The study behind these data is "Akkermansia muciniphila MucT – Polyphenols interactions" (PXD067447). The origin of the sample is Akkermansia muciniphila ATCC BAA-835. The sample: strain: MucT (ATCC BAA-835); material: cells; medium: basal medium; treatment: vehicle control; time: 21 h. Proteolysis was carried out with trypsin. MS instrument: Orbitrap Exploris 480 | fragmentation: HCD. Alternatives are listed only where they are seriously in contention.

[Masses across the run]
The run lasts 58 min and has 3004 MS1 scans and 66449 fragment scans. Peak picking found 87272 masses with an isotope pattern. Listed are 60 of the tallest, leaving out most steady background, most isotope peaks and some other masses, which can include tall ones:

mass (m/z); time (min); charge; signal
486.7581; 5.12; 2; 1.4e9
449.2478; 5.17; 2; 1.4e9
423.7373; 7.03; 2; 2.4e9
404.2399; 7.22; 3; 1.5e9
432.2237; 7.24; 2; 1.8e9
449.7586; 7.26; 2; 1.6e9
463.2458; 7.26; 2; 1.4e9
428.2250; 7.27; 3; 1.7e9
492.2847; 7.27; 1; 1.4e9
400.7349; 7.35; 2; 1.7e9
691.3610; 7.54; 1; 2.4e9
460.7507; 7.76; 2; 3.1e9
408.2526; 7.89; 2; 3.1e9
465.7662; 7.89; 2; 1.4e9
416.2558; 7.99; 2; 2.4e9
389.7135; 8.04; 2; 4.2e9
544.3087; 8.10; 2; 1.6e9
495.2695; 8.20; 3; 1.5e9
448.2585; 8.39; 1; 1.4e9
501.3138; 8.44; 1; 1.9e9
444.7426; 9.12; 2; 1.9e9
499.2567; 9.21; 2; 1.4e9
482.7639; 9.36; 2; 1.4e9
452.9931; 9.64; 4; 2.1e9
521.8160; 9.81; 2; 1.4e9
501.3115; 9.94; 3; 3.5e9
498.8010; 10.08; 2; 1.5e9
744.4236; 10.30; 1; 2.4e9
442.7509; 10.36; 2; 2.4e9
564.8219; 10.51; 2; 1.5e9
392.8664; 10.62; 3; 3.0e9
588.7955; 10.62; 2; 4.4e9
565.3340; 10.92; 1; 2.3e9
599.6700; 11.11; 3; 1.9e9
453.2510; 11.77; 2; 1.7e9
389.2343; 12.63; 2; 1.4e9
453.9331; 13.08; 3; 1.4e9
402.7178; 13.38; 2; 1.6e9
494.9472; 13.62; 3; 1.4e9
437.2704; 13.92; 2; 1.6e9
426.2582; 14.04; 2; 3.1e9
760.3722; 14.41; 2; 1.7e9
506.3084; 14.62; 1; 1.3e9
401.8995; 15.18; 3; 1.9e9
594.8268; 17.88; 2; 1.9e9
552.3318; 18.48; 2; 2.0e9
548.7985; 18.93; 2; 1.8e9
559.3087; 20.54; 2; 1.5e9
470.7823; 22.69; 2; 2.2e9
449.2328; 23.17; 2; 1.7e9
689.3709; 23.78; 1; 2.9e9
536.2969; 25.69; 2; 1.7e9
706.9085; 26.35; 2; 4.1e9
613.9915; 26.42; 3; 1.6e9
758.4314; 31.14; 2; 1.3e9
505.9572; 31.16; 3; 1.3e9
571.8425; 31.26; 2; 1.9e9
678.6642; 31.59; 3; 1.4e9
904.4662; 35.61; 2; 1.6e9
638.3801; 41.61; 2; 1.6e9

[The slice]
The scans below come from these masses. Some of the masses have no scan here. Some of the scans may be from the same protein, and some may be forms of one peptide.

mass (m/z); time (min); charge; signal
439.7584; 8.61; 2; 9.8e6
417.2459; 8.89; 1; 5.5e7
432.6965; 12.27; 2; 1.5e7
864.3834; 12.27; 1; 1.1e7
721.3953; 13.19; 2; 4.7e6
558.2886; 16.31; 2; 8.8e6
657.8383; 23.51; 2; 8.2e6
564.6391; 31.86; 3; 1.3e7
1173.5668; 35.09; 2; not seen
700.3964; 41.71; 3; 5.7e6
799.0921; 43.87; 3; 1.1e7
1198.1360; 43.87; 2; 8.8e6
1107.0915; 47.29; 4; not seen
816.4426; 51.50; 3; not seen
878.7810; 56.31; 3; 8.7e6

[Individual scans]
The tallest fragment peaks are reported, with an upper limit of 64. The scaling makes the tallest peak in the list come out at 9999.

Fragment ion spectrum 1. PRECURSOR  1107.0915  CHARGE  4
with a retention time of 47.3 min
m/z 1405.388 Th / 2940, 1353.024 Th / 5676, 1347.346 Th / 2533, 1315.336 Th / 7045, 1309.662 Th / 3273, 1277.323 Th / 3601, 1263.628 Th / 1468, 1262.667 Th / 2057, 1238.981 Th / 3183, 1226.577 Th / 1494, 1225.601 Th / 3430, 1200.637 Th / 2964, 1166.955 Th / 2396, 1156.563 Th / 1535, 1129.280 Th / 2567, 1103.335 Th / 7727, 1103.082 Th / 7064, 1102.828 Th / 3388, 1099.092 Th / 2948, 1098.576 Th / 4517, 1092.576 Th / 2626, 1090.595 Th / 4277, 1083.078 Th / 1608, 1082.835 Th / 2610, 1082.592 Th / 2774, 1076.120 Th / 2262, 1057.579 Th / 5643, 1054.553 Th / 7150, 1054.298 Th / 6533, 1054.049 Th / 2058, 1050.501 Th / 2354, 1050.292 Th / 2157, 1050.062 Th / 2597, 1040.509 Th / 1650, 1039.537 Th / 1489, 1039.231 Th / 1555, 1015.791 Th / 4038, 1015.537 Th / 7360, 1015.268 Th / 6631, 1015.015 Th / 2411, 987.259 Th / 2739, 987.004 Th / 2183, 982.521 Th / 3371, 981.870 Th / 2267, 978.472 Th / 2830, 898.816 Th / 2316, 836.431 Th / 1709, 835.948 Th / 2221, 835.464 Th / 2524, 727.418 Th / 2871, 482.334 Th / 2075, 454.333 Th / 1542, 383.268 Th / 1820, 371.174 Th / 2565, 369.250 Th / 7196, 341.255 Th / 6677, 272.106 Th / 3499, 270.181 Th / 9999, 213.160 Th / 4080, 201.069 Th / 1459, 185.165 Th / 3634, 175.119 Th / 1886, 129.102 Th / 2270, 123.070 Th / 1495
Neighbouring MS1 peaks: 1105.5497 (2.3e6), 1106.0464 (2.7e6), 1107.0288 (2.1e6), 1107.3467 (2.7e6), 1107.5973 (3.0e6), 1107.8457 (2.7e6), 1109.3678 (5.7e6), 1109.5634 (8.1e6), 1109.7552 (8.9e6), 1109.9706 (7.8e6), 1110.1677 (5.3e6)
Best match: unassigned

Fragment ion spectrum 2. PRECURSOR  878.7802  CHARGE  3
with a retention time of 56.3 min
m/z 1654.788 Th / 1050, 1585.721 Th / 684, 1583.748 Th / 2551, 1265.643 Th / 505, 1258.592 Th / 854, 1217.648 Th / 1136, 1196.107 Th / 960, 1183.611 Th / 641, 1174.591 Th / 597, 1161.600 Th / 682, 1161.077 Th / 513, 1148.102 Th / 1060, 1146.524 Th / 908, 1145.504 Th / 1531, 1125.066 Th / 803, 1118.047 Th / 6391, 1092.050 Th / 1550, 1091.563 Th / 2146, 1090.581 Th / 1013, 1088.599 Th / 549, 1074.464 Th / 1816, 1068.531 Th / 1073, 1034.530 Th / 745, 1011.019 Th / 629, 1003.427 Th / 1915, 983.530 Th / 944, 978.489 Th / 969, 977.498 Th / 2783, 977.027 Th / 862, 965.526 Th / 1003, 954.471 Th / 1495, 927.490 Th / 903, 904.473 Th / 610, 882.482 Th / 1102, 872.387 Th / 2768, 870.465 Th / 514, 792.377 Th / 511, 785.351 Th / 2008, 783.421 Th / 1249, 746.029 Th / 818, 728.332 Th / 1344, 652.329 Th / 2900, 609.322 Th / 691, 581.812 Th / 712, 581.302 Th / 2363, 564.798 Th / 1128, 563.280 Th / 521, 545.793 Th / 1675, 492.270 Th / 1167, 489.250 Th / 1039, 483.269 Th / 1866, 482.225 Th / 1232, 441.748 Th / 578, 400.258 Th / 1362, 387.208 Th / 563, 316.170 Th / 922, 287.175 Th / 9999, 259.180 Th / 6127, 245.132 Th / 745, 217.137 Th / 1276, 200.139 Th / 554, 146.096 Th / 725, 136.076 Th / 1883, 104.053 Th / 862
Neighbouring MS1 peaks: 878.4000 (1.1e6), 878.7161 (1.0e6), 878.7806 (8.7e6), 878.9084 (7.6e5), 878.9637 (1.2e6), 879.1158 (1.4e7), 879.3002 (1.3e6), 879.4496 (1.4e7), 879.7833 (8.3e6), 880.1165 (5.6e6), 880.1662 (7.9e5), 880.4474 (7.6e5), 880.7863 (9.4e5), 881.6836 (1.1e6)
Best match: no reliable match

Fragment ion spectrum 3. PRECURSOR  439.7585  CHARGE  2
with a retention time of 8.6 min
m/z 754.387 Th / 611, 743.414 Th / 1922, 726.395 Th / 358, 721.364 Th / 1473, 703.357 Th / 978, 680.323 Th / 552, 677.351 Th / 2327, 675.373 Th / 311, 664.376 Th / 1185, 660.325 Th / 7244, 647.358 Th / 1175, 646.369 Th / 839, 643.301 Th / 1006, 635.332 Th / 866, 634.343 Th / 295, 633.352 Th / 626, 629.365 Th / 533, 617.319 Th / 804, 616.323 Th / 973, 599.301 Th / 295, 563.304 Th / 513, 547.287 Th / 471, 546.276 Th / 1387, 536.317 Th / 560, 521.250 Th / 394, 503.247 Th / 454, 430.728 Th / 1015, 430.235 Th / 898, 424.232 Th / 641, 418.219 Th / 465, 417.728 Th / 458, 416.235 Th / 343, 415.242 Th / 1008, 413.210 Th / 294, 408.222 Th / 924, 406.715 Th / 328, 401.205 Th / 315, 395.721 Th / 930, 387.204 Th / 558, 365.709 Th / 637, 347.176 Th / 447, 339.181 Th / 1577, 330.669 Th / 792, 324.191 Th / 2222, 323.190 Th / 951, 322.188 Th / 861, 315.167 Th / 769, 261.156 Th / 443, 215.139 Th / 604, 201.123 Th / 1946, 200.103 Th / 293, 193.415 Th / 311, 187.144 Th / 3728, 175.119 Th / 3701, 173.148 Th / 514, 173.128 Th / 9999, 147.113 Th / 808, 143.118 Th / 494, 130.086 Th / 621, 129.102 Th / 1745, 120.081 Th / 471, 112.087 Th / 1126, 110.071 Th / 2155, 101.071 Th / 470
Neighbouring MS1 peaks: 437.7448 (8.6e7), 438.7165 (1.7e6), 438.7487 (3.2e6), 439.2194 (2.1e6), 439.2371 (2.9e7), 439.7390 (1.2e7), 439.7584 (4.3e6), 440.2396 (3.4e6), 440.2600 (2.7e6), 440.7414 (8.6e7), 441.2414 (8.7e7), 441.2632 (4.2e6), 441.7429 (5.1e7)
Best match: TLQKFNK, probability 90%
Protein: Peptidoglycan-binding LysM (Amuc_0657, B2UPV9)
Assignments: 101.071 -> imm. Q; 120.081 -> imm. F; 129.102 -> y1-H2O+; 130.086 -> y1-NH3+; 147.113 -> y1+; 187.144 -> a2+; 215.139 -> b2+; 261.156 -> y2+; 408.222 -> y3+; 536.317 -> y4+; 647.358 -> y5-NH3+; 664.376 -> y5+
Another precursor seems to contribute: SINMTRR [z=2] - 175.119 -> y1+; 201.123 -> b2+; 315.167 -> b3+; 563.304 -> y4+; 677.351 -> y5+; 703.357 -> b6+

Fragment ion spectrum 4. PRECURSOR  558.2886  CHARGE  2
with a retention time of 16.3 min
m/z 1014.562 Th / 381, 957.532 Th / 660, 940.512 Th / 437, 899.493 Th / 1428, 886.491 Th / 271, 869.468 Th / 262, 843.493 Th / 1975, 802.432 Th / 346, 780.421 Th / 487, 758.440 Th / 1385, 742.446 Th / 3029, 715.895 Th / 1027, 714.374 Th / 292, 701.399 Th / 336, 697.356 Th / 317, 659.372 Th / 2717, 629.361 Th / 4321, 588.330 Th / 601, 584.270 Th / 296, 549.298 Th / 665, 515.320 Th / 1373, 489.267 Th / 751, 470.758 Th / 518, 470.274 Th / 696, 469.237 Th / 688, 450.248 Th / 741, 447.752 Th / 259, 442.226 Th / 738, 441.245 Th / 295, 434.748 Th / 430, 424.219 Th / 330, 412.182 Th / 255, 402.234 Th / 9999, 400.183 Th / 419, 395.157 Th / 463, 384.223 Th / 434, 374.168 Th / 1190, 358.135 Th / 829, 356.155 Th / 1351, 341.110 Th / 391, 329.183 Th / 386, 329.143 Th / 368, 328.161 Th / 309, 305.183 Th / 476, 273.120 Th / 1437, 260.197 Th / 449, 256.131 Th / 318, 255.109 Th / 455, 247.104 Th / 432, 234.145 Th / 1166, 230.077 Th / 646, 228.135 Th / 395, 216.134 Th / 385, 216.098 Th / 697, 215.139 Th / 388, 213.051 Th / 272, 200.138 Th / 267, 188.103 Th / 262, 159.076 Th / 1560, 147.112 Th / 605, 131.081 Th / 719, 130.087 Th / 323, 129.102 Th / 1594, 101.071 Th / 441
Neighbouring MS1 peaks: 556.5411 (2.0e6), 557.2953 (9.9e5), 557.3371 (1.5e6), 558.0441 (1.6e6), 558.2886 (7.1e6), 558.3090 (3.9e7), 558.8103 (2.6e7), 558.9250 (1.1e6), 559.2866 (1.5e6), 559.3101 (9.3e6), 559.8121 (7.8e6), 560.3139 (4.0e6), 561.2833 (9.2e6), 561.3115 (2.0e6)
Best match: DNQVAVNDLK, probability 99%
Protein: Peptidoglycan-binding LysM (Amuc_0657, B2UPV9)
Assignments: 101.071 -> imm. Q; 129.102 -> y1-H2O+; 130.087 -> y1-NH3+; 147.112 -> y1+; 213.051 -> b2-NH3+; 230.077 -> b2+; 260.197 -> y2+; 341.110 -> b3-NH3+; 358.135 -> b3+; 434.748 -> y8-H2O++; 489.267 -> y4+; 588.330 -> y5+; 659.372 -> y6+; 758.440 -> y7+; 869.468 -> y8-NH3+; 886.491 -> y8+
Another precursor seems to contribute: TGNTINIPASK [z=2] - 159.076 -> b2+; 234.145 -> y2+; 273.120 -> b3+; 305.183 -> y3+; 374.168 -> b4+; 402.234 -> y4+; 515.320 -> y5+; 629.361 -> y6+; 714.374 -> b7+; 742.446 -> y7+; 843.493 -> y8+; 957.532 -> y9+; 1014.562 -> y10+

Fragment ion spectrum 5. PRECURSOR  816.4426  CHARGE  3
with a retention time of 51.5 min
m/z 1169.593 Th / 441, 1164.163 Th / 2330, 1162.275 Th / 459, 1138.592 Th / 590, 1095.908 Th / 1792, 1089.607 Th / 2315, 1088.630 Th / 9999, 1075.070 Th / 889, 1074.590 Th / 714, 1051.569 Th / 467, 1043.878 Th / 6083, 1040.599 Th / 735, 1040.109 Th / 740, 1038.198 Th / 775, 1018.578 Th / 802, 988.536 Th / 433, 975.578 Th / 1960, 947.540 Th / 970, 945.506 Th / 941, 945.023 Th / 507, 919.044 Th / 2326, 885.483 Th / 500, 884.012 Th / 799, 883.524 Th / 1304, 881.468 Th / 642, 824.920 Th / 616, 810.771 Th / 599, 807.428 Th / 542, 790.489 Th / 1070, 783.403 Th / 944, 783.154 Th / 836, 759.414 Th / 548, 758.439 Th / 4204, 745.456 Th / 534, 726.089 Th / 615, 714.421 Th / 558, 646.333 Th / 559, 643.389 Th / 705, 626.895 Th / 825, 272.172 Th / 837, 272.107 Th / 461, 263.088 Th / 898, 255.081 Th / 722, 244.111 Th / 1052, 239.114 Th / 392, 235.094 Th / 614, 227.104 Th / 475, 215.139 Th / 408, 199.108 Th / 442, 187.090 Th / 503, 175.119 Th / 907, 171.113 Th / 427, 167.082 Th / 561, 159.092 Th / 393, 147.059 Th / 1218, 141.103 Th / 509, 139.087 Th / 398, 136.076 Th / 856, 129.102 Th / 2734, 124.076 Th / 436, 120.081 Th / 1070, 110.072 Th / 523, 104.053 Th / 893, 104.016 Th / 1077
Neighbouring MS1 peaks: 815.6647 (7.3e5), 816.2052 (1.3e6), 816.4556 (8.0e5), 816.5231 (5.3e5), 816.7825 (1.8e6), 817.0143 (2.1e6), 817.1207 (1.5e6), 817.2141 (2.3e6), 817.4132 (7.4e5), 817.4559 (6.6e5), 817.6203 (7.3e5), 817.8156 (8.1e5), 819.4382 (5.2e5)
Best match: LWTASPDKAAGAFLAMASLLERK, probability 90%
Protein: Cytochrome c assembly protein (Amuc_2071, B2UPA9)
Assignments: 104.053 -> imm. M; 120.081 -> imm. F; 129.102 -> y1-H2O+; 159.092 -> imm. W; 272.172 -> a2+; 745.456 -> y6+; 810.771 -> prec-NH3+++; 881.468 -> b8-H2O+; 945.023 -> y18++; 947.540 -> y8+; 988.536 -> y19++; 1018.578 -> y9+; 1074.590 -> y21++; 1169.593 -> b12+

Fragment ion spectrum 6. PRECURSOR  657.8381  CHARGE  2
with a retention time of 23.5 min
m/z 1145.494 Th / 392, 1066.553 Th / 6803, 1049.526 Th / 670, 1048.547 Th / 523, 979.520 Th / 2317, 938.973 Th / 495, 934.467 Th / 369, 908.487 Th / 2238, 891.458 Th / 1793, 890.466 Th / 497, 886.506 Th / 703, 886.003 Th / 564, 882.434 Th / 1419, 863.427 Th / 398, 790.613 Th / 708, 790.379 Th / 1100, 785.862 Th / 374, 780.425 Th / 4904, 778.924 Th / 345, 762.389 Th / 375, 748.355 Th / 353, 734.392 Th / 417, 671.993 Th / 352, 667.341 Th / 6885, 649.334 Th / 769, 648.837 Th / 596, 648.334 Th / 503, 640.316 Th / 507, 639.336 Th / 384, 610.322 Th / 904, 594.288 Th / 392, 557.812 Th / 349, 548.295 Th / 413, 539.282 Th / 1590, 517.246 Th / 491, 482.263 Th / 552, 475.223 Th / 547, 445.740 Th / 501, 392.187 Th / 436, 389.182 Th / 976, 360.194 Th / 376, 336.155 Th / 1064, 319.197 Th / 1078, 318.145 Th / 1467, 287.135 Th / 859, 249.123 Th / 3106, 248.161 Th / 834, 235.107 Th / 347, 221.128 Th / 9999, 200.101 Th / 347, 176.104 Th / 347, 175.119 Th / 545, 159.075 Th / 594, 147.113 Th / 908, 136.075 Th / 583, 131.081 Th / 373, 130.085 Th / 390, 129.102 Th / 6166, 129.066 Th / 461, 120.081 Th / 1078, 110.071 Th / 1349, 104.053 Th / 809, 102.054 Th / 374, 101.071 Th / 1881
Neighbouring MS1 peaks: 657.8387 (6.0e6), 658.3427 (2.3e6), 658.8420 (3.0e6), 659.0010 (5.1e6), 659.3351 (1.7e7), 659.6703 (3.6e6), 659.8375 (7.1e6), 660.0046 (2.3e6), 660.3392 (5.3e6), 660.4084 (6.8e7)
Best match: TFSAQLGAGYATK, probability 99%
Protein: Uncharacterized protein (Amuc_2099, B2UPN0)
Assignments: 101.071 -> imm. Q; 120.081 -> imm. F; 129.066 -> int. GA; 129.102 -> y1-H2O+; 130.085 -> y1-NH3+; 131.081 -> int. SA-CO; 136.075 -> imm. Y; 147.113 -> y1+; 159.075 -> int. SA; 200.101 -> int. AQ; 221.128 -> a2+; 235.107 -> int. FS; 248.161 -> y2+; 249.123 -> b2+; 287.135 -> int. SAQ; 318.145 -> b3-H2O+; 319.197 -> y3+; 336.155 -> b3+; 389.182 -> b4-H2O+; 445.740 -> y9-H2O++; 482.263 -> y4+; 517.246 -> b5-H2O+; 539.282 -> y5+; 610.322 -> y6+; 648.334 -> b6+; 648.837 -> prec-H2O++; 649.334 -> prec-H2O++ iso1; 667.341 -> y7+; 780.425 -> y8+; 890.466 -> y9-H2O+; 891.458 -> y9-NH3+; 908.487 -> y9+; 979.520 -> y10+; 1048.547 -> y11-H2O+; 1049.526 -> y11-NH3+; 1066.553 -> y11+

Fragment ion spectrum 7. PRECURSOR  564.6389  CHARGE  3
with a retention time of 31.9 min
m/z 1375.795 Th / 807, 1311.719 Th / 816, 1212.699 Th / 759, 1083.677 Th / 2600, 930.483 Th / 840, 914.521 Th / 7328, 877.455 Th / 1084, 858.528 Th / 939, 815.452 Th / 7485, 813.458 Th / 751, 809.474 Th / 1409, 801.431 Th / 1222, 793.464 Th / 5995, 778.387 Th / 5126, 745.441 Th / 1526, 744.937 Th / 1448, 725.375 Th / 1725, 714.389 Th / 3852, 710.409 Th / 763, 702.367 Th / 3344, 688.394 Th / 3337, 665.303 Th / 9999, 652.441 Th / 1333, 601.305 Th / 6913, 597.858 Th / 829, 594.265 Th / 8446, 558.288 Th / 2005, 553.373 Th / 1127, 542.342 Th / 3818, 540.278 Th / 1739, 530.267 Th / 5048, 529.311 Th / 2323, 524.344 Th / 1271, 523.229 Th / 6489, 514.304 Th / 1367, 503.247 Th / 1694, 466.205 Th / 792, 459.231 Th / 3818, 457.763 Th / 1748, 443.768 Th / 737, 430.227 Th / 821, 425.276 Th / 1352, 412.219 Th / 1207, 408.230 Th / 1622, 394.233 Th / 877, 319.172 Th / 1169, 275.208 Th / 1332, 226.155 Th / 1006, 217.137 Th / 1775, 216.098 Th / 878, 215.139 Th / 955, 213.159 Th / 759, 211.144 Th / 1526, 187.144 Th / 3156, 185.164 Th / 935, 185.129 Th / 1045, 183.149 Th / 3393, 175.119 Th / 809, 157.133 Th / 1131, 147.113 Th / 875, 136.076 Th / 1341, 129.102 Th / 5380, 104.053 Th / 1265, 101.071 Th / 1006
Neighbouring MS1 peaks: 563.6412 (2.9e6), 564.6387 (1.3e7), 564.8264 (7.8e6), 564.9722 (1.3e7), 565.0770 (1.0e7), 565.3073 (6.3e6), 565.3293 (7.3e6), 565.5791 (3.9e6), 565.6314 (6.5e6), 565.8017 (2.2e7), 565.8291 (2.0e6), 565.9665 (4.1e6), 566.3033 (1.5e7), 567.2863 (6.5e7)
Best match: no reliable match
Part of the spectrum fits: TLQSGAIPIYEPKLEELVKK [z=4] - 147.113 -> y1+; 215.139 -> b2+; 275.208 -> y2+; 430.227 -> b4+; 558.288 -> b6+; 745.441 -> y6+; 858.528 -> y7+; 1083.677 -> y9+

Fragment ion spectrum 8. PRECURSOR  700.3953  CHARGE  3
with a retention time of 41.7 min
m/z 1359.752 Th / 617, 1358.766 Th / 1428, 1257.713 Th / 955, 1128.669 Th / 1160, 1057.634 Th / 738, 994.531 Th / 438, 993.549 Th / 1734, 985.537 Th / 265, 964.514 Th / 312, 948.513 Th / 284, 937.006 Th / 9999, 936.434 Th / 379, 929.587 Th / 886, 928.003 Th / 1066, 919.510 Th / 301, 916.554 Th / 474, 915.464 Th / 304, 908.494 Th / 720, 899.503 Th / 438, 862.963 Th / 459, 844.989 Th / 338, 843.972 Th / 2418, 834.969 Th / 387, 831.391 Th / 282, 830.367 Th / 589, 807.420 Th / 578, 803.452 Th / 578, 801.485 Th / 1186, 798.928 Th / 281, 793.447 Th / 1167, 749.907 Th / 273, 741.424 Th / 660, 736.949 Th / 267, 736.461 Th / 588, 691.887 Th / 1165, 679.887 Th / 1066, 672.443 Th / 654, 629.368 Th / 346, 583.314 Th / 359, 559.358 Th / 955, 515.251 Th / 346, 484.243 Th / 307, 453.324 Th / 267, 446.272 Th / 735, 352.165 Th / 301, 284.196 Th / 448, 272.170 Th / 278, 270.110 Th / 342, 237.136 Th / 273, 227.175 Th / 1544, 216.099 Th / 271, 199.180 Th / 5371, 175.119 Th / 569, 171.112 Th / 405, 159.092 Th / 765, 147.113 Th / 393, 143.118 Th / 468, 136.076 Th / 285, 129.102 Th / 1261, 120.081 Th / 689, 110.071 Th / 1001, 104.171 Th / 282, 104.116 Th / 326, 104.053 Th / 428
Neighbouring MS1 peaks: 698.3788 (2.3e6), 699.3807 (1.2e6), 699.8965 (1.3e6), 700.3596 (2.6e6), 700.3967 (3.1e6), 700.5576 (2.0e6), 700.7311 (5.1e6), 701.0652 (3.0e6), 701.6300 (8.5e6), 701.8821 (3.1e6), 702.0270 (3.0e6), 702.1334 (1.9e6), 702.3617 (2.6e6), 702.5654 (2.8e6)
Best match: LLGETNLTEAQKEILSLAR, probability 70%; LLGETNLTEAQKEILALSR, probability 30%
Different peptides fit this precursor.
Protein: Cytochrome c assembly protein (Amuc_2071, B2UPA9), if the peptide is right
Assignments (first sequence): 143.118 -> int. LG-CO; 171.112 -> int. LG; 175.119 -> y1+; 199.180 -> a2+; 216.099 -> int. TN; 227.175 -> b2+; 284.196 -> b3+; 446.272 -> y4+; 559.358 -> y5+; 629.368 -> y11++; 672.443 -> y6+; 679.887 -> y12++; 741.424 -> b7+; 793.447 -> y14++; 801.485 -> y7+; 834.969 -> y15-H2O++; 843.972 -> y15++; 899.503 -> y16-H2O++; 908.494 -> y16++; 928.003 -> y17-H2O++; 929.587 -> y8+; 937.006 -> y17++; 993.549 -> y18++; 1057.634 -> y9+; 1128.669 -> y10+; 1257.713 -> y11+; 1358.766 -> y12+

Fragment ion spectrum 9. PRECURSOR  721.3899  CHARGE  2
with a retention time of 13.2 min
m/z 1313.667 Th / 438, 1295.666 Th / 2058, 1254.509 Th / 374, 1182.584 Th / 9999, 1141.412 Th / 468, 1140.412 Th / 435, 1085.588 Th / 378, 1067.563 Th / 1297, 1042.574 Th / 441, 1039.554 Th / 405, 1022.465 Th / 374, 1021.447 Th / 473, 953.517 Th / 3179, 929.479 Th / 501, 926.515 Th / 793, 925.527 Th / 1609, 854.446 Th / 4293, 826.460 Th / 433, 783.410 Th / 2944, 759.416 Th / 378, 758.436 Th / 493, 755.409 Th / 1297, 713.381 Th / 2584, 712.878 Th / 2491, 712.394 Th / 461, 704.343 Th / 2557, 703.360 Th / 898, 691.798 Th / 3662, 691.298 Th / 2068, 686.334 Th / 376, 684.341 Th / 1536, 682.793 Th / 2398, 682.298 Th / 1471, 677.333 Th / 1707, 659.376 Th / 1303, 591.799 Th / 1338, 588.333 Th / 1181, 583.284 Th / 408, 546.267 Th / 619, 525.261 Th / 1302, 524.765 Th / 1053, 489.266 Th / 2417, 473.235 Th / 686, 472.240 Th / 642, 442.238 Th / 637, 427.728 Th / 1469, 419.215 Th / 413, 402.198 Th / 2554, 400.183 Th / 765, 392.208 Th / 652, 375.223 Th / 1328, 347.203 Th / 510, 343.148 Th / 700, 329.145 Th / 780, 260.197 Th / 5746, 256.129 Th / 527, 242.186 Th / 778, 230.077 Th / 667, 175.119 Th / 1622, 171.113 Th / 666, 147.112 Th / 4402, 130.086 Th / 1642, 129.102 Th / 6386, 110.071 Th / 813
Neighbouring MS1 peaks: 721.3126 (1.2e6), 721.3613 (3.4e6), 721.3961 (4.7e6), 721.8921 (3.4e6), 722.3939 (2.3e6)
Relative to scan 4, the neutral mass is about 326.20 Da heavier. Recurring here: scan 4's y1+, y2+, y4+, y5+, y6+ and y7+. Shifted by that mass: that scan's b3+ to 684.341 (b6+ here).
Best match: VARDNQVAVNDLK, probability 99%
Protein: Peptidoglycan-binding LysM (Amuc_0657, B2UPV9)
Assignments: 129.102 -> y1-H2O+; 130.086 -> y1-NH3+; 147.112 -> y1+; 171.113 -> b2+; 230.077 -> int. DN; 242.186 -> y2-H2O+; 260.197 -> y2+; 329.145 -> int. VND; 375.223 -> y3+; 392.208 -> b7++; 400.183 -> int. AVND; 419.215 -> b8-NH3++; 427.728 -> b8++; 442.238 -> b4+; 472.240 -> y4-NH3+; 489.266 -> y4+; 583.284 -> b11-NH3++; 588.333 -> y5+; 591.799 -> b11++; 659.376 -> y6+; 684.341 -> b6+; 712.878 -> prec-NH3++; 713.381 -> prec-NH3++ iso1; 758.436 -> y7+; 783.410 -> b7+; 854.446 -> b8+; 953.517 -> b9+; 1067.563 -> b10+; 1182.584 -> b11+; 1295.666 -> b12+

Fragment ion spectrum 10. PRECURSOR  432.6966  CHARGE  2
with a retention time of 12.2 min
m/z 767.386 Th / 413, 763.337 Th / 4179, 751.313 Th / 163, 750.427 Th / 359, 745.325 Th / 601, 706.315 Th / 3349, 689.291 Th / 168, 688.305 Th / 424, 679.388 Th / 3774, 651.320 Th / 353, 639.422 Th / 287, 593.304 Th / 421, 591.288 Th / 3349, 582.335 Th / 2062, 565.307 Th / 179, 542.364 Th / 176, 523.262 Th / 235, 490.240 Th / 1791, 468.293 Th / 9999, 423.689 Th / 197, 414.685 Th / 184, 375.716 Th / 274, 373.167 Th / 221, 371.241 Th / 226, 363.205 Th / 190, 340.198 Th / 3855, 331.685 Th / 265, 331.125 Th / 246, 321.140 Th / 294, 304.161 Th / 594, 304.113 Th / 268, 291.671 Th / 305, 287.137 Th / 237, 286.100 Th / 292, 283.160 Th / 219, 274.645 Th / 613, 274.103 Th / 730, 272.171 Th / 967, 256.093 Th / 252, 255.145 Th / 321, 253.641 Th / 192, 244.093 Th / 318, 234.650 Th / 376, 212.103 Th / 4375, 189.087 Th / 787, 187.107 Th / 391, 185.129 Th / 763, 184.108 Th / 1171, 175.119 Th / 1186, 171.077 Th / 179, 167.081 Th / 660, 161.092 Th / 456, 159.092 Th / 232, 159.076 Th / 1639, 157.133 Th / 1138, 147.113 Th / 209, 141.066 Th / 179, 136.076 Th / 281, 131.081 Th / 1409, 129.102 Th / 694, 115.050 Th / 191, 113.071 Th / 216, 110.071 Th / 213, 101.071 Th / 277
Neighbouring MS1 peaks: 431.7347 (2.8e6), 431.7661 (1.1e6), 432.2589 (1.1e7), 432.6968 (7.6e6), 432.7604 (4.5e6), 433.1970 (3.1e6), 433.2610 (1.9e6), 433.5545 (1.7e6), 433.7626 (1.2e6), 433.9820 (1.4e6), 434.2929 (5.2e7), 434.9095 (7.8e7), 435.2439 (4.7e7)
Best match: TGDTWER, probability 99%
Protein: Peptidoglycan-binding LysM (Amuc_0657, B2UPV9)
Assignments: 131.081 -> a2+; 141.066 -> b2-H2O+; 159.076 -> b2+; 159.092 -> imm. W; 175.119 -> y1+; 256.093 -> b3-H2O+; 274.103 -> b3+; 287.137 -> y2-NH3+; 304.161 -> y2+; 373.167 -> y6-H2O++; 423.689 -> prec-H2O++; 490.240 -> y3+; 591.288 -> y4+; 688.305 -> y5-H2O+; 689.291 -> y5-NH3+; 706.315 -> y5+; 745.325 -> y6-H2O+; 763.337 -> y6+
Another precursor seems to contribute: IAPNPVPR [z=2] - 185.129 -> b2+; 272.171 -> y2+; 371.241 -> y3+; 468.293 -> y4+; 582.335 -> y5+; 679.388 -> y6+; 750.427 -> y7+

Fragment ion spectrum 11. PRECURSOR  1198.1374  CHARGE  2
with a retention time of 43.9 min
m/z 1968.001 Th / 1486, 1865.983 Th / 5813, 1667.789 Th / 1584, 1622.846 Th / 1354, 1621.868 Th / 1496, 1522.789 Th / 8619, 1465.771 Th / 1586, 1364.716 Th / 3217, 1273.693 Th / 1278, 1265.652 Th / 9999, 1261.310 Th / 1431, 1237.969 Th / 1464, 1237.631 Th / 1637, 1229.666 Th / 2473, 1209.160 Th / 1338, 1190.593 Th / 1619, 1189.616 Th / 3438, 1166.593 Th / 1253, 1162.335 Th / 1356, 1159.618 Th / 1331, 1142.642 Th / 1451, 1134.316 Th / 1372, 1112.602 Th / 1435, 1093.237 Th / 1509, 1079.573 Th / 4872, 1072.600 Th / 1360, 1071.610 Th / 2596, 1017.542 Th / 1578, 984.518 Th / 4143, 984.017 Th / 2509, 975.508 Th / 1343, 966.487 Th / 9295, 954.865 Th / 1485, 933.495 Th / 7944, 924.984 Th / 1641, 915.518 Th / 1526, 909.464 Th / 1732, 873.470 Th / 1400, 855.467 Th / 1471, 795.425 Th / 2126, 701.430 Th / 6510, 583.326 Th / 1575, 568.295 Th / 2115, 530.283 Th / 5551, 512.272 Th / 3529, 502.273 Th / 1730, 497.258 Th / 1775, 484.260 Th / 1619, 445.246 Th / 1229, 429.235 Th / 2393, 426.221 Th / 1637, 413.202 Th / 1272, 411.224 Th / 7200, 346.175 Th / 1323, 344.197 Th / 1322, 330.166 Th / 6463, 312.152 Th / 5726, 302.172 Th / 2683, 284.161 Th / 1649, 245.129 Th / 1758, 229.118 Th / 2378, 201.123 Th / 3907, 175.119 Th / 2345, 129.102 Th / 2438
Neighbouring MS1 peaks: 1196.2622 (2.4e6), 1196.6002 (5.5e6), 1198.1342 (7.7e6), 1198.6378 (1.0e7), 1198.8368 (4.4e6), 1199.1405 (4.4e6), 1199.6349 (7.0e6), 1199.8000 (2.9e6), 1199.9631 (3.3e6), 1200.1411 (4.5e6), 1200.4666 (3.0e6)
Best match: DLTVTPFVGTVWLGNGGLAANHR, probability 90%
Protein: Uncharacterized protein (Amuc_2099, B2UPN0)
Assignments: 175.119 -> y1+; 201.123 -> a2+; 229.118 -> b2+; 245.129 -> int. PF; 302.172 -> a3+; 312.152 -> b3-H2O+; 330.166 -> b3+; 344.197 -> int. PFV; 346.175 -> int. TPF; 411.224 -> b4-H2O+; 426.221 -> y3+; 429.235 -> b4+; 445.246 -> int. VTPF; 497.258 -> y4+; 512.272 -> b5-H2O+; 530.283 -> b5+; 568.295 -> y5+; 795.425 -> y8+; 855.467 -> b8-H2O+; 873.470 -> b8+; 909.464 -> y9+; 924.984 -> y18-NH3++; 933.495 -> y18++; 966.487 -> y10+; 975.508 -> y19-NH3++; 984.017 -> y19++; 984.518 -> y19++ iso1; 1079.573 -> y11+; 1112.602 -> b11-H2O+; 1189.616 -> prec-NH3++; 1265.652 -> y12+; 1364.716 -> y13+; 1465.771 -> y14+; 1522.789 -> y15+; 1621.868 -> y16+; 1865.983 -> y18+

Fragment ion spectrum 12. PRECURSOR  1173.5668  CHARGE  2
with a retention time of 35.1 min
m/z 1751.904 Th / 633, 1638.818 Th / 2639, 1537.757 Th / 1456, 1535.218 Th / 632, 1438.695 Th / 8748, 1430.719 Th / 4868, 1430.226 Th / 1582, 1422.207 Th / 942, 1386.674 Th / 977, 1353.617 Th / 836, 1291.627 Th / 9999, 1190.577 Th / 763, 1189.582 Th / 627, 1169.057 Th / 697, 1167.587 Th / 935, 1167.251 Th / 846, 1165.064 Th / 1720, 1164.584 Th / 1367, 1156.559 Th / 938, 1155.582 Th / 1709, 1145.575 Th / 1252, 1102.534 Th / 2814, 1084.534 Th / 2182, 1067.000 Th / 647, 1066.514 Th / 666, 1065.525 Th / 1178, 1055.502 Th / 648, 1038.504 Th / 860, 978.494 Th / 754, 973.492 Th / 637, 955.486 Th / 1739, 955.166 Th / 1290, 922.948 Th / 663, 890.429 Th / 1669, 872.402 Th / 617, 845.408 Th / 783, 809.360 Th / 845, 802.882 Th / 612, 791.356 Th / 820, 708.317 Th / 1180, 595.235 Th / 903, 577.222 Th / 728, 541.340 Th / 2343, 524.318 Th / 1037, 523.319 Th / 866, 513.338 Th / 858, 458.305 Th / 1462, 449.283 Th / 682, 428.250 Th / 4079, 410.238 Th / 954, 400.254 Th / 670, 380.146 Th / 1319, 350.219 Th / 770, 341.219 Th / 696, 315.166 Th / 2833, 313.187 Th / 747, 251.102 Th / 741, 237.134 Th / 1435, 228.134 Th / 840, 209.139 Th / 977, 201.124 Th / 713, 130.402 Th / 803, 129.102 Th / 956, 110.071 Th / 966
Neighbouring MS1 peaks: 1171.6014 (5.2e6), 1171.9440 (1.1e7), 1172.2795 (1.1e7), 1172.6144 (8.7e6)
Best match: SYESQITVFPESGGQYDAVIR, probability 99%
Protein: Cytochrome c assembly protein (Amuc_2071, B2UPA9)
Assignments: 201.124 -> int. TV; 251.102 -> b2+; 380.146 -> b3+; 458.305 -> y4+; 577.222 -> b5-H2O+; 595.235 -> b5+; 708.317 -> b6+; 791.356 -> b7-H2O+; 809.360 -> b7+; 890.429 -> b8-H2O+; 978.494 -> y9+; 1055.502 -> b9+; 1065.525 -> y10+; 1165.064 -> prec-NH3++; 1291.627 -> y12+; 1438.695 -> y13+; 1537.757 -> y14+; 1638.818 -> y15+; 1751.904 -> y16+

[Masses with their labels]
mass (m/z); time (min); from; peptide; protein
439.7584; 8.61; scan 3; TLQKFNK; Peptidoglycan-binding LysM (B2UPV9)
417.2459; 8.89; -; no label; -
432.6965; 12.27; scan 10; TGDTWER; Peptidoglycan-binding LysM (B2UPV9)
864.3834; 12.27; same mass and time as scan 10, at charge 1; TGDTWER; Peptidoglycan-binding LysM (B2UPV9)
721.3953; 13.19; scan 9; VARDNQVAVNDLK; Peptidoglycan-binding LysM (B2UPV9)
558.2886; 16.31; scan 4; DNQVAVNDLK; Peptidoglycan-binding LysM (B2UPV9)
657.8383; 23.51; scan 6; TFSAQLGAGYATK; Uncharacterized protein (B2UPN0)
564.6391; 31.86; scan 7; no label; -
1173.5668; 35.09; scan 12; SYESQITVFPESGGQYDAVIR; Cytochrome c assembly protein (B2UPA9)
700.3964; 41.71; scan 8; LLGETNLTEAQKEILSLAR (uncertain); Cytochrome c assembly protein (B2UPA9), if the peptide is right
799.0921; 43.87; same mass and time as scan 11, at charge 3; DLTVTPFVGTVWLGNGGLAANHR; Uncharacterized protein (B2UPN0)
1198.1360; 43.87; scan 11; DLTVTPFVGTVWLGNGGLAANHR; Uncharacterized protein (B2UPN0)
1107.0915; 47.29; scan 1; no label; -
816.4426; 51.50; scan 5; LWTASPDKAAGAFLAMASLLERK; Cytochrome c assembly protein (B2UPA9)
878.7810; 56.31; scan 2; no label; -

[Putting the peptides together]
- Scans 3, 4, 9 and 10: 4 peptides of Peptidoglycan-binding LysM (Amuc_0657, B2UPV9). These scans cover residues 158-177 and 240-246 of its 266 residues.
- Scans 5 and 12: 2 peptides of Cytochrome c assembly protein (Amuc_2071, B2UPA9). These scans cover residues 175-195 and 499-521 of its 883 residues. Scan 8 may belong here too.
- Scans 6 and 11: 2 peptides of Uncharacterized protein (Amuc_2099, B2UPN0). These scans cover residues 39-51 and 252-274 of its 304 residues.